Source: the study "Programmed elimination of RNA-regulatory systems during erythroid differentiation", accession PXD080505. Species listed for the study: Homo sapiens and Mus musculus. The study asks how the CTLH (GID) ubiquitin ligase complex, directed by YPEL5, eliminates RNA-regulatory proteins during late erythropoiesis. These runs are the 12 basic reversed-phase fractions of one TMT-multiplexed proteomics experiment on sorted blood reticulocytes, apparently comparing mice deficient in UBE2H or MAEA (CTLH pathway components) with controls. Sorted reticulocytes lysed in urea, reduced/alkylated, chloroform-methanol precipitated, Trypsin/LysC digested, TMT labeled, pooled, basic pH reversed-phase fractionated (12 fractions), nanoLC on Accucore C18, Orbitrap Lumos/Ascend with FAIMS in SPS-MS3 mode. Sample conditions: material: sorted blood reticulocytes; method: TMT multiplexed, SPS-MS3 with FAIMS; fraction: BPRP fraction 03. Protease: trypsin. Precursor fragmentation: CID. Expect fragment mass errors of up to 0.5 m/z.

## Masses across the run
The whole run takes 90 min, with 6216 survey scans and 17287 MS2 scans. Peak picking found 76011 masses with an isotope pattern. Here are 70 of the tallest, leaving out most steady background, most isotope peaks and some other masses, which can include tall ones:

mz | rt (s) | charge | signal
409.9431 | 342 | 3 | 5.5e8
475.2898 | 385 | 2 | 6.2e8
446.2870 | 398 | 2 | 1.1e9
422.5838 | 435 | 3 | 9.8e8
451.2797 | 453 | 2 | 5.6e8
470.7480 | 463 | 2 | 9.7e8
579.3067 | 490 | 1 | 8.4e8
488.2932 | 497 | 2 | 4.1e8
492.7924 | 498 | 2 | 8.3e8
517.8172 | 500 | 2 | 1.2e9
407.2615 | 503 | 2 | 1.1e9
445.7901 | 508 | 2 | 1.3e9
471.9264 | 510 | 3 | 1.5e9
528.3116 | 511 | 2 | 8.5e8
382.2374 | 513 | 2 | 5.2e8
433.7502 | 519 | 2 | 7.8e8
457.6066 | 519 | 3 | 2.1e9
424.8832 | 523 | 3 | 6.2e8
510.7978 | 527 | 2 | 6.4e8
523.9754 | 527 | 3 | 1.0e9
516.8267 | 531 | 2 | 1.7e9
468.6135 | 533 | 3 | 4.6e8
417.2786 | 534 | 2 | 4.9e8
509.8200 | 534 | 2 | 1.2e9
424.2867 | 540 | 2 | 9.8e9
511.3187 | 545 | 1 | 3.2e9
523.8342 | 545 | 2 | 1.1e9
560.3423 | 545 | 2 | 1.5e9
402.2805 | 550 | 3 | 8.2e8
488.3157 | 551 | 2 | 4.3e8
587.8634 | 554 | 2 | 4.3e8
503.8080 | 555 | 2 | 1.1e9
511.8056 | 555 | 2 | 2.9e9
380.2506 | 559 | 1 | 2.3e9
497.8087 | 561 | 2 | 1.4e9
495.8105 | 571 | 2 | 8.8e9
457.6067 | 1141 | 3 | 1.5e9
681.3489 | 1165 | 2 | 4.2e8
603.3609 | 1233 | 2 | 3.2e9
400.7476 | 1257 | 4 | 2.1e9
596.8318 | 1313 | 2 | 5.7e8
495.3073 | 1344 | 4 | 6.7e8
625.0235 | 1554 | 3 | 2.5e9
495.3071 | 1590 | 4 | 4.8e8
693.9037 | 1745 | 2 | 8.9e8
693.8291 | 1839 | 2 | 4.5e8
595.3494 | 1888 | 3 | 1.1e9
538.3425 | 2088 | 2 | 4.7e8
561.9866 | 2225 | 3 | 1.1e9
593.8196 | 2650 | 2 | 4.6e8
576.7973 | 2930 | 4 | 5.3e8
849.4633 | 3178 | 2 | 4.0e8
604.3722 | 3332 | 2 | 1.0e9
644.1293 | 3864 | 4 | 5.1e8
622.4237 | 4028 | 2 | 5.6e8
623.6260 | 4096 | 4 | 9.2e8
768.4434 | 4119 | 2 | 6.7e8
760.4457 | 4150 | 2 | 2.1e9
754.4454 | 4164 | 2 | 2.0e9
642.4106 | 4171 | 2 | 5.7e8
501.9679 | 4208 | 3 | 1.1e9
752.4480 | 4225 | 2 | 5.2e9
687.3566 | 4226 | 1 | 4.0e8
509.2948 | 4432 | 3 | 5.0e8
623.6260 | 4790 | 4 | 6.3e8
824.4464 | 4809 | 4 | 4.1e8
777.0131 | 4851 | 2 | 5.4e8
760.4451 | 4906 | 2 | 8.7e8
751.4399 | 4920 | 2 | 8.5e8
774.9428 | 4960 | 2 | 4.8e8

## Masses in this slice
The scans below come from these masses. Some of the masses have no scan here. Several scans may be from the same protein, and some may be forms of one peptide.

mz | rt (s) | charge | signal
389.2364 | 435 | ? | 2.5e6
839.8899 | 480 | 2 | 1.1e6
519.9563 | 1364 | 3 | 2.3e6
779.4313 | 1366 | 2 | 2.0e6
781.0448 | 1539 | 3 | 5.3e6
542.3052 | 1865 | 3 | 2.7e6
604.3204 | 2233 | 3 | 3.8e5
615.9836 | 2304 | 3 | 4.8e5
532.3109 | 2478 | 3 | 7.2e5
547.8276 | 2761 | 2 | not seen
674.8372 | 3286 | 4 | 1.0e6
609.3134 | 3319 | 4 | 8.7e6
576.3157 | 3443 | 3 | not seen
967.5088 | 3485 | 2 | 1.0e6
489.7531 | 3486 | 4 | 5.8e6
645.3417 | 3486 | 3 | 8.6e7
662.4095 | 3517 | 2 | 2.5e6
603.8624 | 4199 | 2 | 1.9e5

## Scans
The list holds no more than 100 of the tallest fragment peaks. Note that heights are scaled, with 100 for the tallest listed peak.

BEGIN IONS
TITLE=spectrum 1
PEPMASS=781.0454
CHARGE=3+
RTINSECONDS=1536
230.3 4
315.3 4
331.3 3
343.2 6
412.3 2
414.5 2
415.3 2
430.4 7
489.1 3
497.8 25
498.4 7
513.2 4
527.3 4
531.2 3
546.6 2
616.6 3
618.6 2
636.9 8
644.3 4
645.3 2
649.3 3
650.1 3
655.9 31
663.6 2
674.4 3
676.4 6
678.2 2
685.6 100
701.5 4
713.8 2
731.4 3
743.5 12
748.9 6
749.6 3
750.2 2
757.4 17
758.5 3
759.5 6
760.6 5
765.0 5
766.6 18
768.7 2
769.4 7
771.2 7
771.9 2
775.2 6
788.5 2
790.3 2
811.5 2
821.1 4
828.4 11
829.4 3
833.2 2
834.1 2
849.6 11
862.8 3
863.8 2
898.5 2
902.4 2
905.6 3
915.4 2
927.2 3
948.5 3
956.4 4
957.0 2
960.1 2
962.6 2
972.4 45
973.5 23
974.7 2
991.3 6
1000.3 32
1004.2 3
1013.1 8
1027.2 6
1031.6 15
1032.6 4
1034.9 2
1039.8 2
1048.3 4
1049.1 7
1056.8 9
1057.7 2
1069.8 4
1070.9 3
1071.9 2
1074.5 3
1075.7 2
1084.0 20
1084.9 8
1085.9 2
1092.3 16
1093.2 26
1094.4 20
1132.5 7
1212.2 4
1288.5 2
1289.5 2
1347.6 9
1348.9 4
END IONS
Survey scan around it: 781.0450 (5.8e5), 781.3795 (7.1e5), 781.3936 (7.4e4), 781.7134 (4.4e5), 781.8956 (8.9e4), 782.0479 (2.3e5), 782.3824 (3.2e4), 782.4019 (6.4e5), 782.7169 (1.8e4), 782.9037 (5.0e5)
Assignments: 674.4 (y8), 731.4 (y9), 828.4 (y10), 972.4 (y12), 1288.5 (y16), 849.6 (y21²⁺), 1000.3 (y24²⁺), 343.2 (b1), 430.4 (b2), 531.2 (b3), 644.3 (b4), 701.5 (b5), 788.5 (b6), 902.4 (b8), 685.6 (b13²⁺), 757.4 (b15²⁺), 1013.1 (b22²⁺), 1084.0 (b24²⁺), 412.3 (b2-H2O), 315.3 (a1), 645.3 (b4 isotope), 829.4 (y10 isotope), 973.5 (y12 isotope), 1289.5 (y16 isotope)
Candidate peptides:
1. [TMT6plex]-LSTLGSGGESGGDGSPGGAGATAAR + a sodium ion in place of a proton (+21.982 Da) (site open) (90%)
From: Membrane-associated progesterone receptor component 2 (Pgrmc2, Q80UU9)

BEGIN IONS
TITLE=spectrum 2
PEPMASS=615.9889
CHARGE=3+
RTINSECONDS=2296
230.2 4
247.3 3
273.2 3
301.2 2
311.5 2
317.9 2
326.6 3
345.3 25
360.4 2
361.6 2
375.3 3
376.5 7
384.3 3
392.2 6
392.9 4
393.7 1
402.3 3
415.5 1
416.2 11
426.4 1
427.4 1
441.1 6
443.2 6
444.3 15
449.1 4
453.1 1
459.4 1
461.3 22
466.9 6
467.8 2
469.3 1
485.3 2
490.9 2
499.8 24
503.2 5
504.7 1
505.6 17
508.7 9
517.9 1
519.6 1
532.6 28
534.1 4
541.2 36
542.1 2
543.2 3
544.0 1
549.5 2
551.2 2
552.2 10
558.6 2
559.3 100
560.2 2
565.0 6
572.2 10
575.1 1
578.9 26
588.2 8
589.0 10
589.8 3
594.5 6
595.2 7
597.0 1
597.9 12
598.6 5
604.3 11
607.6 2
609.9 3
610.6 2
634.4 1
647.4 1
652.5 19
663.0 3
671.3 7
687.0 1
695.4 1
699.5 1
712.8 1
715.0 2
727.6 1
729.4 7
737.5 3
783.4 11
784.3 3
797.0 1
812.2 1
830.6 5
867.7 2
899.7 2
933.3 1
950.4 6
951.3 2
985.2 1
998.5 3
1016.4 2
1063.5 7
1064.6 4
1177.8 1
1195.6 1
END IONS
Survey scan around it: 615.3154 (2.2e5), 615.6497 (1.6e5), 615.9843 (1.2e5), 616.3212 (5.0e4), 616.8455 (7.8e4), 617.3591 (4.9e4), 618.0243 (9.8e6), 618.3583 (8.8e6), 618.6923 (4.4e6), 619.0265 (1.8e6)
Assignments: 376.5 (y1), 505.6 (y2), 652.5 (y3), 783.4 (y4), 449.1 (y5²⁺), 549.5 (y7²⁺), 532.6 (b7²⁺), 597.9 (b8²⁺), 589.0 (b8-H2O²⁺), 784.3 (y4 isotope)
Candidate peptides:
1. [TMT6plex]-YVEQSNLMM[Oxidation]EK[TMT6plex] (98%)
From: FK506-binding protein 15 (Fkbp15, Q6P9Q6)

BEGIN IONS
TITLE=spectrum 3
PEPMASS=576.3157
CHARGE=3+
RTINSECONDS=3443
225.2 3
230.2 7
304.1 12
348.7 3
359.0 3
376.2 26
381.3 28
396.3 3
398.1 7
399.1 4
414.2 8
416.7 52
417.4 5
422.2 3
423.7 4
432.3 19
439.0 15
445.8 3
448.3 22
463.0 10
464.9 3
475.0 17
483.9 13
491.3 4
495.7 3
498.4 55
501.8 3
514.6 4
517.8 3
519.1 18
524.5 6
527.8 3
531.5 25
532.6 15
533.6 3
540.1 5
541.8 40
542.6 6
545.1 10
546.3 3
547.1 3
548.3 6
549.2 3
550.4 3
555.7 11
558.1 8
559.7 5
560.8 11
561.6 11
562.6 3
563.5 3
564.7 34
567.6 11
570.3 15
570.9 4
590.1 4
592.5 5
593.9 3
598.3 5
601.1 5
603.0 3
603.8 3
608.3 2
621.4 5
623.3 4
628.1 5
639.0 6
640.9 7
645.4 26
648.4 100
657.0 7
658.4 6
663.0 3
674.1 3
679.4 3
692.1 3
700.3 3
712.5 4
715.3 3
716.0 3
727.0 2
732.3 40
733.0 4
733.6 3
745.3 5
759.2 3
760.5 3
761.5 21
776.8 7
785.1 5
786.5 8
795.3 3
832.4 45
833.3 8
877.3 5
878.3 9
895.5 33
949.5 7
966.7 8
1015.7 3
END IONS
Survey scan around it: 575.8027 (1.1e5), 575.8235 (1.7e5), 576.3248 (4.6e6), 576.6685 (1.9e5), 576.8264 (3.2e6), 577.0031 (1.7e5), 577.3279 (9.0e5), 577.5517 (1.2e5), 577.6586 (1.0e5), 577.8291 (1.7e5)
Assignments: 304.1 (y2), 432.3 (y3), 645.4 (y5), 732.3 (y6), 895.5 (y7), 448.3 (y7²⁺), 483.9 (y8²⁺), 761.5 (b5), 381.3 (b5²⁺), 832.4 (b6), 416.7 (b6²⁺), 498.4 (b7²⁺), 541.8 (b8²⁺), 414.2 (y3-H2O), 648.4 (b4 or b10²⁺), 570.3 (prec-H2O³⁺), 833.3 (b6 isotope)
Candidate peptides:
1. [TMT6plex]-TFAVLAYSNVQER (99%)
From: Protein cereblon (Crbn, Q8C7D2)

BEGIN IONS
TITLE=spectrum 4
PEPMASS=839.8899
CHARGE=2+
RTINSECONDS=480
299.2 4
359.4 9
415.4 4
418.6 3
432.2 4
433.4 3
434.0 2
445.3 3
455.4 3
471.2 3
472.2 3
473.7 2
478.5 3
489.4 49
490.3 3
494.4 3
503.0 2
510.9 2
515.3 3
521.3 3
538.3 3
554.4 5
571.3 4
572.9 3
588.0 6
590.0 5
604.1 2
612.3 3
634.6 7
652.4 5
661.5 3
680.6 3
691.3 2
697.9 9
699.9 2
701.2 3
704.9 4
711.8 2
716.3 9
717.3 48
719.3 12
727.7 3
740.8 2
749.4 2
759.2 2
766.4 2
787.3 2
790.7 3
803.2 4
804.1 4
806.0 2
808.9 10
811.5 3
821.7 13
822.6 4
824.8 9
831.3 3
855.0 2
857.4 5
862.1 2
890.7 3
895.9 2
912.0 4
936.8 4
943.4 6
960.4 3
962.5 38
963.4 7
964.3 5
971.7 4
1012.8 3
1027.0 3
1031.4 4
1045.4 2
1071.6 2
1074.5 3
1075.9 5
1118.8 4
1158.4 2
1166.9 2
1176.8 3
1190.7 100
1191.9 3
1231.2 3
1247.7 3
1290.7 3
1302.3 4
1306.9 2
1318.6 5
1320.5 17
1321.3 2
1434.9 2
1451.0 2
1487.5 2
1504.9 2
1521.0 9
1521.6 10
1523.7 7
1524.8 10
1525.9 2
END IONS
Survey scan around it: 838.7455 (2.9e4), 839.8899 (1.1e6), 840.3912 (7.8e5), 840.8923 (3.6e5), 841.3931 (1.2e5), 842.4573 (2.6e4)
Assignments: 432.2 (y4), 489.4 (y5), 717.3 (y7), 960.4 (y9), 1320.5 (y13), 719.3 (b5), 962.5 (b7), 1190.7 (b9), 1247.7 (b10), 1318.6 (b11), 1504.9 (b13), 1071.6 (y10-H2O), 691.3 (a5), 359.4 (b1 or y7²⁺), 490.3 (y5 isotope), 963.4 (b7 isotope)
Candidate peptides:
1. [TMT6plex]-ESGSEQDLDGAGER (99%)
From: Zinc finger CCCH domain-containing protein 18 (Zc3h18, Q0P678)

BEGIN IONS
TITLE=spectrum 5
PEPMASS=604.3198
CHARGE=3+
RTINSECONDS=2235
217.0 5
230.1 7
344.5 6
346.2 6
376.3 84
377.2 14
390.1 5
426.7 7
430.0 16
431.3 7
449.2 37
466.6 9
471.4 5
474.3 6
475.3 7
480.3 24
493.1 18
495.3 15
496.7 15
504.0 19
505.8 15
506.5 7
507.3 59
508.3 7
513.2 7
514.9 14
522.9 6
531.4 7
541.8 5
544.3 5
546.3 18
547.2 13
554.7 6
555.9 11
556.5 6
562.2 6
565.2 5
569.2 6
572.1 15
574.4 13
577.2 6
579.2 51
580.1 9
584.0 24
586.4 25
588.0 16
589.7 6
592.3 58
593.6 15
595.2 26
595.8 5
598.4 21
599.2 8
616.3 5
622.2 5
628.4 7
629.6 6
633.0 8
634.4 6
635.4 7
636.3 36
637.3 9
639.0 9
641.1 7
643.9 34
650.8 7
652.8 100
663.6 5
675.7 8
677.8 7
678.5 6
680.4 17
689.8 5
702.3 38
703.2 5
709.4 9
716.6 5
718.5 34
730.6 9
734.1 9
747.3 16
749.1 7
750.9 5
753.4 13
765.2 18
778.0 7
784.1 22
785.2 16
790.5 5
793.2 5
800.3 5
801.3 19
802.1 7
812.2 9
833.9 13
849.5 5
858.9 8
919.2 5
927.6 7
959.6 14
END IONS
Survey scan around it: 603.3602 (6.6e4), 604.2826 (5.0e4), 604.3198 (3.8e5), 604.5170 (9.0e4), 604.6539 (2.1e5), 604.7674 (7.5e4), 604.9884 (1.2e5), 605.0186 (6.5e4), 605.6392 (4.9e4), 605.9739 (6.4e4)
Assignments: 376.3 (y1), 507.3 (y2), 636.3 (y3), 505.8 (y7²⁺), 675.7 (y10²⁺), 702.3 (b4), 959.6 (b7), 480.3 (b7²⁺), 652.8 (b10²⁺), 718.5 (b11²⁺), 514.9 (b8-H2O²⁺), 579.2 (b9-H2O²⁺), 643.9 (b10-H2O²⁺), 709.4 (b11-H2O²⁺), 546.3 (a3 or y8-H2O²⁺), 598.4 (prec-H2O³⁺), 377.2 (y1 isotope), 508.3 (y2 isotope), 637.3 (y3 isotope), 703.2 (b4 isotope)
Candidate peptides:
1. [TMT6plex]-AC[Carbamidomethyl]LQVGTSEEMK[TMT6plex] (99%)
From: Nuclear pore complex protein Nup214 (Nup214, Q80U93)

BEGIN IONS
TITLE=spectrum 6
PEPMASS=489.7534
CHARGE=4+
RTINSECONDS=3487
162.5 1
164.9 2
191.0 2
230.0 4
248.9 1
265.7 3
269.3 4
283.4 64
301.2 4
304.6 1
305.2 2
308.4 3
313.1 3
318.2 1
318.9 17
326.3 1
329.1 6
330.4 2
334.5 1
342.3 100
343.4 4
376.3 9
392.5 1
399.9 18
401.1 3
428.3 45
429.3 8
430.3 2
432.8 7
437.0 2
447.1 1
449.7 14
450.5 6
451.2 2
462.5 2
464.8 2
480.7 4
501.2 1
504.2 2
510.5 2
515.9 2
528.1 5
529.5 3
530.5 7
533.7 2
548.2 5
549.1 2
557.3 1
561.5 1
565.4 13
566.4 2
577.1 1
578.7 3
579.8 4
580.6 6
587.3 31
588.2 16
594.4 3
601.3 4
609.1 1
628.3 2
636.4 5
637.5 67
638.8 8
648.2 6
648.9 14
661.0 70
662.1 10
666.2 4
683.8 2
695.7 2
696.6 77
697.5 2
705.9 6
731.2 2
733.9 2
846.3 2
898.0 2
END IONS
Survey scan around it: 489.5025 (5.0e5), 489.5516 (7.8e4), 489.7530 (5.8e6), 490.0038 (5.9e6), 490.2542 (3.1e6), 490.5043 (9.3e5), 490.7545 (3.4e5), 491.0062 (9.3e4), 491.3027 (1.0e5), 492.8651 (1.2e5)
Assignments: none made
Candidate peptides: not identified

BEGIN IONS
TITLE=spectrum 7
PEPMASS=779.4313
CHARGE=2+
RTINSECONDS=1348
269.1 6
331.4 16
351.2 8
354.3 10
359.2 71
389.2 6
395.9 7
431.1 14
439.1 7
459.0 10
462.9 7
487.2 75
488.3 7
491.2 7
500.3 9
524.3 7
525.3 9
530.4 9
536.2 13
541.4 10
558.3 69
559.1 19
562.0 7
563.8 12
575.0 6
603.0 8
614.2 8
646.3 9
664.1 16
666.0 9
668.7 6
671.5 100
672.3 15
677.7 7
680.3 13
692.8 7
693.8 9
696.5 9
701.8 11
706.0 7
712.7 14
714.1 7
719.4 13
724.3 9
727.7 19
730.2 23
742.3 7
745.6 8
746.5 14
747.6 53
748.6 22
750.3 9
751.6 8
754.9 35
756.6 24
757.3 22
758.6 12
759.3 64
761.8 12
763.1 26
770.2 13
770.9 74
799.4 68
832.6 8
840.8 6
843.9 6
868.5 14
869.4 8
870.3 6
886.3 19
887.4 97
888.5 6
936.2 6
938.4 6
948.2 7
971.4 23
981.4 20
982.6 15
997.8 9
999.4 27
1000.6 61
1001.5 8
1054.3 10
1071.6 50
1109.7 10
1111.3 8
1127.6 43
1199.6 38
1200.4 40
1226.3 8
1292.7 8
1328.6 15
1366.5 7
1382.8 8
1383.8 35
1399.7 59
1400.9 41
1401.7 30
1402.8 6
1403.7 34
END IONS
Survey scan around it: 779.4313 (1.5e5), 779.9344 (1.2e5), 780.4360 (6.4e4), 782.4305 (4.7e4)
Assignments: 431.1 (y3), 672.3 (y5), 759.3 (y6), 887.4 (y7), 1000.6 (y8), 1071.6 (y9), 1199.6 (y10), 359.2 (b1), 487.2 (b2), 558.3 (b3), 671.5 (b4), 799.4 (b5), 886.3 (b6), 999.4 (b7), 1127.6 (b8), 1383.8 (b10), 742.3 (y6-NH3), 868.5 (b6-H2O), 981.4 (b7-H2O), 530.4 (a3), 488.3 (b2 isotope), 888.5 (y7 isotope), 1001.5 (y8 isotope)
Candidate peptides:
1. [TMT6plex]-EQALQSLQQQR (99%)
From: Early endosome antigen 1 (Eea1, Q8BL66)

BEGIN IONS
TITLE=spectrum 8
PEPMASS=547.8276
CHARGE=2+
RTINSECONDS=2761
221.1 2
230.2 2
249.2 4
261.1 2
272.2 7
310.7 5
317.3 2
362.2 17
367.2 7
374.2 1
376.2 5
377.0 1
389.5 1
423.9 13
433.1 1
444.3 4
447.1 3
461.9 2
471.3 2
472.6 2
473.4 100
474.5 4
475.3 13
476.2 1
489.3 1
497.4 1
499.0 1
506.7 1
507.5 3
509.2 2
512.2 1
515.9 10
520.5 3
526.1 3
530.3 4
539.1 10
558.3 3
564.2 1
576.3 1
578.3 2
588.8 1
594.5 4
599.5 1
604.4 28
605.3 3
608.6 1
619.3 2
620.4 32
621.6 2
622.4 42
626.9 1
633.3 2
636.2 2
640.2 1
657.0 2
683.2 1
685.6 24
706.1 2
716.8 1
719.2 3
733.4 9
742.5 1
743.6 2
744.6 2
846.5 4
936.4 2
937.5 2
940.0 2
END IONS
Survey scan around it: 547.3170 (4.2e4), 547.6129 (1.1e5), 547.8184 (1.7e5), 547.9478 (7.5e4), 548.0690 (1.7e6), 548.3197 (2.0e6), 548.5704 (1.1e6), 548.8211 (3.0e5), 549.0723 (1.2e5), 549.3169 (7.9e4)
Assignments: 376.2 (y1), 473.4 (y2), 620.4 (y3), 733.4 (y4), 846.5 (y5), 423.9 (y5²⁺), 249.2 (b2), 362.2 (b3), 475.3 (b4), 622.4 (b5), 604.4 (b5-H2O), 221.1 (a2), 539.1 (prec-H2O²⁺), 474.5 (y2 isotope), 476.2 (b4 isotope), 605.3 (b5-H2O isotope)
Candidate peptides:
1. TFLLM[Oxidation]PK[TMT6plex] (99%)
From: Equilibrative nucleobase transporter 1 (Slc43a3, A2AVZ9)

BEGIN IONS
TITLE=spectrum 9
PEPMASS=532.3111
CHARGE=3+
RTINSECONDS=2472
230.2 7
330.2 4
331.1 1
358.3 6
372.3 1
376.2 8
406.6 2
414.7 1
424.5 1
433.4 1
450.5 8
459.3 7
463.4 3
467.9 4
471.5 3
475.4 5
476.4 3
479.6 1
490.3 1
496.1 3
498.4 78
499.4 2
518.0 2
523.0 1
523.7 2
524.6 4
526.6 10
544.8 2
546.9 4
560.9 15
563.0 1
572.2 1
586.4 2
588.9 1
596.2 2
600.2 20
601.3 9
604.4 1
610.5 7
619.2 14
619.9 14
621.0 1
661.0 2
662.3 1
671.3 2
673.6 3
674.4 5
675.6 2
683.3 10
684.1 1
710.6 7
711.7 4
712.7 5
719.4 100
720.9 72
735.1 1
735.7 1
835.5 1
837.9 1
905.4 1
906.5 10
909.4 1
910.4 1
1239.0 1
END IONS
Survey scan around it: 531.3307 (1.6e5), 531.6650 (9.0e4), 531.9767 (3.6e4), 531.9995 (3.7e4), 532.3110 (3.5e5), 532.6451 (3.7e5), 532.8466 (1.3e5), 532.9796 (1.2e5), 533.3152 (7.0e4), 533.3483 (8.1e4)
Assignments: none made
Candidate peptides: no confident match

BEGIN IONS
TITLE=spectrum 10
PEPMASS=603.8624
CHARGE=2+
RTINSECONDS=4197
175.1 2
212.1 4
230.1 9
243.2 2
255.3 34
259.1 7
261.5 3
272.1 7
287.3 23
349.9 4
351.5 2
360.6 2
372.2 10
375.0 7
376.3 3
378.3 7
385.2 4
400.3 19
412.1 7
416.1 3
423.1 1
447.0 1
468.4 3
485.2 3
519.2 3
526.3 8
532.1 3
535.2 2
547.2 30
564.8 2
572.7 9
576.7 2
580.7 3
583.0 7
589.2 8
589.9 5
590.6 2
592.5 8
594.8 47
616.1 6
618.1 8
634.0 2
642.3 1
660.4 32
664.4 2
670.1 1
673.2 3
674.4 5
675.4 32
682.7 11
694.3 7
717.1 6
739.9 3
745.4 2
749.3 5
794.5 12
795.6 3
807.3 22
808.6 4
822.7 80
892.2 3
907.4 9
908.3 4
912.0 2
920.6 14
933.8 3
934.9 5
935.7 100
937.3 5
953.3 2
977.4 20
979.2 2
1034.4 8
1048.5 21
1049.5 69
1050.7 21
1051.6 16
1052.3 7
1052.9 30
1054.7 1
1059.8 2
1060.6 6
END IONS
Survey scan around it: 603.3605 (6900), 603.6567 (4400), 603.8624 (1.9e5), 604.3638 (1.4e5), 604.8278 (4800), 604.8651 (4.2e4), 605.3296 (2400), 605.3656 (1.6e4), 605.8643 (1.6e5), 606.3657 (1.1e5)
Assignments: 175.1 (y1), 272.1 (y2), 385.2 (y3), 589.2 (y5), 660.4 (y6), 807.3 (y7), 920.6 (y8), 287.3 (b1), 400.3 (b2), 547.2 (b3), 675.4 (b5), 822.7 (b6), 935.7 (b7), 259.1 (a1), 372.2 (a2), 794.5 (a6), 594.8 (prec-H2O²⁺)
Candidate peptides:
1. [TMT6plex]-GLFAGFLPR (99%)
From: Mitochondrial glutathione transporter SLC25A39 (Slc25a39, Q9D8K8)

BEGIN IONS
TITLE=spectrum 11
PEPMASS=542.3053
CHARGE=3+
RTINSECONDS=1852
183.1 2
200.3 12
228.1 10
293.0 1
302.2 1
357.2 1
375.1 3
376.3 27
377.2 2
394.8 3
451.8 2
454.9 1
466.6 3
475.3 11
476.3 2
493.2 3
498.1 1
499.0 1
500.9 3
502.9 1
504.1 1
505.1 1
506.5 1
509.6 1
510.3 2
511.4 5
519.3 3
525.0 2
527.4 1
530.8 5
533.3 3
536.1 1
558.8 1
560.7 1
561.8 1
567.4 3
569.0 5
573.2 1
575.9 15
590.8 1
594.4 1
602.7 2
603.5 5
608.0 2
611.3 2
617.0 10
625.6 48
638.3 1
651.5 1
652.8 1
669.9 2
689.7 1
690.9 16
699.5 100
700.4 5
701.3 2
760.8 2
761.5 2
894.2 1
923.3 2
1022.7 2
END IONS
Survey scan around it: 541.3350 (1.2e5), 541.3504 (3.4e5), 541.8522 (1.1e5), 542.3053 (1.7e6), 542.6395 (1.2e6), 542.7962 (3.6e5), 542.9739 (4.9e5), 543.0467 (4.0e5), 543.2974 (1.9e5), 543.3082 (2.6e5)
Assignments: 376.3 (y1), 475.3 (y2), 603.5 (y3), 500.9 (y7²⁺), 699.5 (y10²⁺), 228.1 (b2), 375.1 (b3), 1022.7 (b9), 575.9 (b10²⁺), 625.6 (b11²⁺), 761.5 (b7-H2O), 200.3 (a2), 377.2 (y1 isotope), 476.3 (y2 isotope)
Candidate peptides:
1. NIFLHGPDQQVK[TMT6plex] (99%)
From: Eukaryotic translation initiation factor 2-alpha kinase 1 (Eif2ak1, Q9Z2R9)

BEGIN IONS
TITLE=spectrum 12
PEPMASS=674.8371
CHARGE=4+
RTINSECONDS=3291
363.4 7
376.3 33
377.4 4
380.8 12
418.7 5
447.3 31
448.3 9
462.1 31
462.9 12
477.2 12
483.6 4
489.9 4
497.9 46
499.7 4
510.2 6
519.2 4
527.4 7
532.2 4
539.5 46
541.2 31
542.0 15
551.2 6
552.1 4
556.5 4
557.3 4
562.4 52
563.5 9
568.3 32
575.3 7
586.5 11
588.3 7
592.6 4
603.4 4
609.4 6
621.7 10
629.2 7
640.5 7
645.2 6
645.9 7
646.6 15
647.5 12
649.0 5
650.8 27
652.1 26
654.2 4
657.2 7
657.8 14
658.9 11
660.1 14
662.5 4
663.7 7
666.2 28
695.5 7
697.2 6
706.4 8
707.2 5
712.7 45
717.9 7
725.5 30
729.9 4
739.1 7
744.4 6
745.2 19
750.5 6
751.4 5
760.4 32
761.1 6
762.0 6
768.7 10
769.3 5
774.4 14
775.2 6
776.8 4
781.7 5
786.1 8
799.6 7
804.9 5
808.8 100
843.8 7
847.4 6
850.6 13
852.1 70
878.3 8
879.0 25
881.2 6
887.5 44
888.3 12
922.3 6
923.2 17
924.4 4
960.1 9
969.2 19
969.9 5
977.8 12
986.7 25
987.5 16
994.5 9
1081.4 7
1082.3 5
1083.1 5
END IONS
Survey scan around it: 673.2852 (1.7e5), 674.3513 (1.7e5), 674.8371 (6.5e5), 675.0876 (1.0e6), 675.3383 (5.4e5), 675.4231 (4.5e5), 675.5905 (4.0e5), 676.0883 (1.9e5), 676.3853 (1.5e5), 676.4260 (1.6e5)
Assignments: 376.3 (y1), 447.3 (y2), 562.4 (y3), 725.5 (y4), 808.8 (y12²⁺), 852.1 (y13²⁺), 887.5 (y14²⁺), 969.2 (y15²⁺), 994.5 (b7), 850.6 (b13²⁺), 986.7 (b16²⁺), 760.4 (b5 or y11²⁺), 377.4 (y1 isotope), 448.3 (y2 isotope), 563.5 (y3 isotope)
Candidate peptides:
1. [TMT6plex]-VGTC[Carbamidomethyl]LYASPEQLEGSQYDAK[TMT6plex] plus a sodium ion in place of a proton (+21.982 Da), site not determined (90%)
From: Eukaryotic translation initiation factor 2-alpha kinase 1 (Eif2ak1, Q9Z2R9)

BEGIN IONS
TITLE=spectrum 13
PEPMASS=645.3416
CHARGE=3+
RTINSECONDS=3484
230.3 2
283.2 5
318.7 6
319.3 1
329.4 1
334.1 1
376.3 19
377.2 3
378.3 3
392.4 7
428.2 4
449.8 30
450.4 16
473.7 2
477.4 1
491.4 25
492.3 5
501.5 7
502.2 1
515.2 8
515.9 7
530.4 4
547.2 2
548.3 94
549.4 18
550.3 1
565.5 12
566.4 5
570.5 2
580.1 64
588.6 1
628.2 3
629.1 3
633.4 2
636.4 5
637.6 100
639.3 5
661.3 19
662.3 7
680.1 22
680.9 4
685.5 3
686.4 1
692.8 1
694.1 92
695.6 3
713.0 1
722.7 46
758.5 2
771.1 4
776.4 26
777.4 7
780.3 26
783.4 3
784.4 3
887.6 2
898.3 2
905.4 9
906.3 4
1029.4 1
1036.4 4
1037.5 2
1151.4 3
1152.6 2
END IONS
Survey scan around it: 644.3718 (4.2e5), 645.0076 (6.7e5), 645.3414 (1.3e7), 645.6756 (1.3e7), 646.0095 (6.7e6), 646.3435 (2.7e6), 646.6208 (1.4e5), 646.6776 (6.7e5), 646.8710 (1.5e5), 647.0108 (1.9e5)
Assignments: 376.3 (y1), 491.4 (y2), 548.3 (y3), 661.3 (y4), 776.4 (y5), 905.4 (y6), 1036.4 (y7), 428.2 (b2), 565.5 (b3), 283.2 (b3²⁺), 636.4 (b4), 318.7 (b4²⁺), 783.4 (b5), 392.4 (b5²⁺), 449.8 (b6²⁺), 515.2 (b7²⁺), 580.1 (b8²⁺), 637.6 (b9²⁺), 694.1 (b10²⁺), 722.7 (b11²⁺), 780.3 (b12²⁺), 377.2 (y1 isotope), 492.3 (y2 isotope), 549.4 (y3 isotope), 566.4 (b3 isotope), 662.3 (y4 isotope), 777.4 (y5 isotope), 906.3 (y6 isotope), 1037.5 (y7 isotope)
Candidate peptides:
1. [TMT6plex]-VVHAFDMEDLGDK[TMT6plex] (99%)
From: CDGSH iron-sulfur domain-containing protein 1 (Cisd1, Q91WS0)

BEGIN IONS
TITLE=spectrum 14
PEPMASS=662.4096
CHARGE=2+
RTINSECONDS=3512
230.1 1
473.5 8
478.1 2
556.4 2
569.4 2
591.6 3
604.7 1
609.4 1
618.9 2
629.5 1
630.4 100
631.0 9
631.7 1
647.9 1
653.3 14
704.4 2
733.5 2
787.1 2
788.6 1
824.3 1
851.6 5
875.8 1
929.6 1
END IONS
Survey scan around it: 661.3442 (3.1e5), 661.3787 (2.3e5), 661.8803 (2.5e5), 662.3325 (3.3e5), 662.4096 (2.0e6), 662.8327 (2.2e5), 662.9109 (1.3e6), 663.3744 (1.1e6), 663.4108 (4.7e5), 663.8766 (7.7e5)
Against scan 8, this peptide measures about 229.16 Da heavier. The peaks in common include that scan's y2. Shifted by that mass: scan 8's b3 to 591.6, b4 to 704.4, b5 to 851.6.
Assignments: 473.5 (y2), 591.6 (b3), 704.4 (b4), 851.6 (b5), 653.3 (prec-H2O²⁺)
Candidate peptides:
1. [TMT6plex]-TFLLM[Oxidation]PK[TMT6plex] (98%)
From: Equilibrative nucleobase transporter 1 (Slc43a3, A2AVZ9)

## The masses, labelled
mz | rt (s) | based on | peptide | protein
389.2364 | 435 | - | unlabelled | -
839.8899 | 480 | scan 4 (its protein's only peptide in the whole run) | [TMT6plex]-ESGSEQDLDGAGER | Zc3h18 (rests on one peptide)
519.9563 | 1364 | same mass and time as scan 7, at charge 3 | [TMT6plex]-EQALQSLQQQR | Eea1
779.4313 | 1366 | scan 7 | [TMT6plex]-EQALQSLQQQR | Eea1
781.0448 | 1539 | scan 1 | [TMT6plex]-LSTLGSGGESGGDGSPGGAGATAAR + a sodium ion in place of a proton (+21.982 Da) (site open) | Pgrmc2
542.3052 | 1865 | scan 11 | NIFLHGPDQQVK[TMT6plex] | Eif2ak1
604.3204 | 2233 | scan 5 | [TMT6plex]-AC[Carbamidomethyl]LQVGTSEEMK[TMT6plex] | Nup214
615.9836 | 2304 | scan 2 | [TMT6plex]-YVEQSNLMM[Oxidation]EK[TMT6plex] | Fkbp15
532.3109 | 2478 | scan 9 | unlabelled | -
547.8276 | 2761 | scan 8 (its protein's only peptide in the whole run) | TFLLM[Oxidation]PK[TMT6plex] | Slc43a3 (rests on one peptide)
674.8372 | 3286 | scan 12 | [TMT6plex]-VGTC[Carbamidomethyl]LYASPEQLEGSQYDAK[TMT6plex] with a sodium ion in place of a proton (+21.982 Da); the site is not settled | Eif2ak1
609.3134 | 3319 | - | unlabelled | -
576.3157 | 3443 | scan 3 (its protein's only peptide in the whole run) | [TMT6plex]-TFAVLAYSNVQER | Crbn (rests on one peptide)
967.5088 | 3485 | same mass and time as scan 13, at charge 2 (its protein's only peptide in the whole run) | [TMT6plex]-VVHAFDMEDLGDK[TMT6plex] | Cisd1 (rests on one peptide)
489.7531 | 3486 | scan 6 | unlabelled | -
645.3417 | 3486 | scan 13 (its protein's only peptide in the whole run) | [TMT6plex]-VVHAFDMEDLGDK[TMT6plex] | Cisd1 (rests on one peptide)
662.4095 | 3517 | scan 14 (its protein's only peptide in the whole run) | [TMT6plex]-TFLLM[Oxidation]PK[TMT6plex] | Slc43a3 (rests on one peptide)
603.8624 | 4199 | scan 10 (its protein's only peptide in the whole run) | [TMT6plex]-GLFAGFLPR | Slc25a39 (rests on one peptide)

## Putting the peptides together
- Scans 11 and 12: 2 peptides of Eukaryotic translation initiation factor 2-alpha kinase 1 (Eif2ak1, Q9Z2R9). These scans cover residues 445-456 and 488-507 of its 619 residues.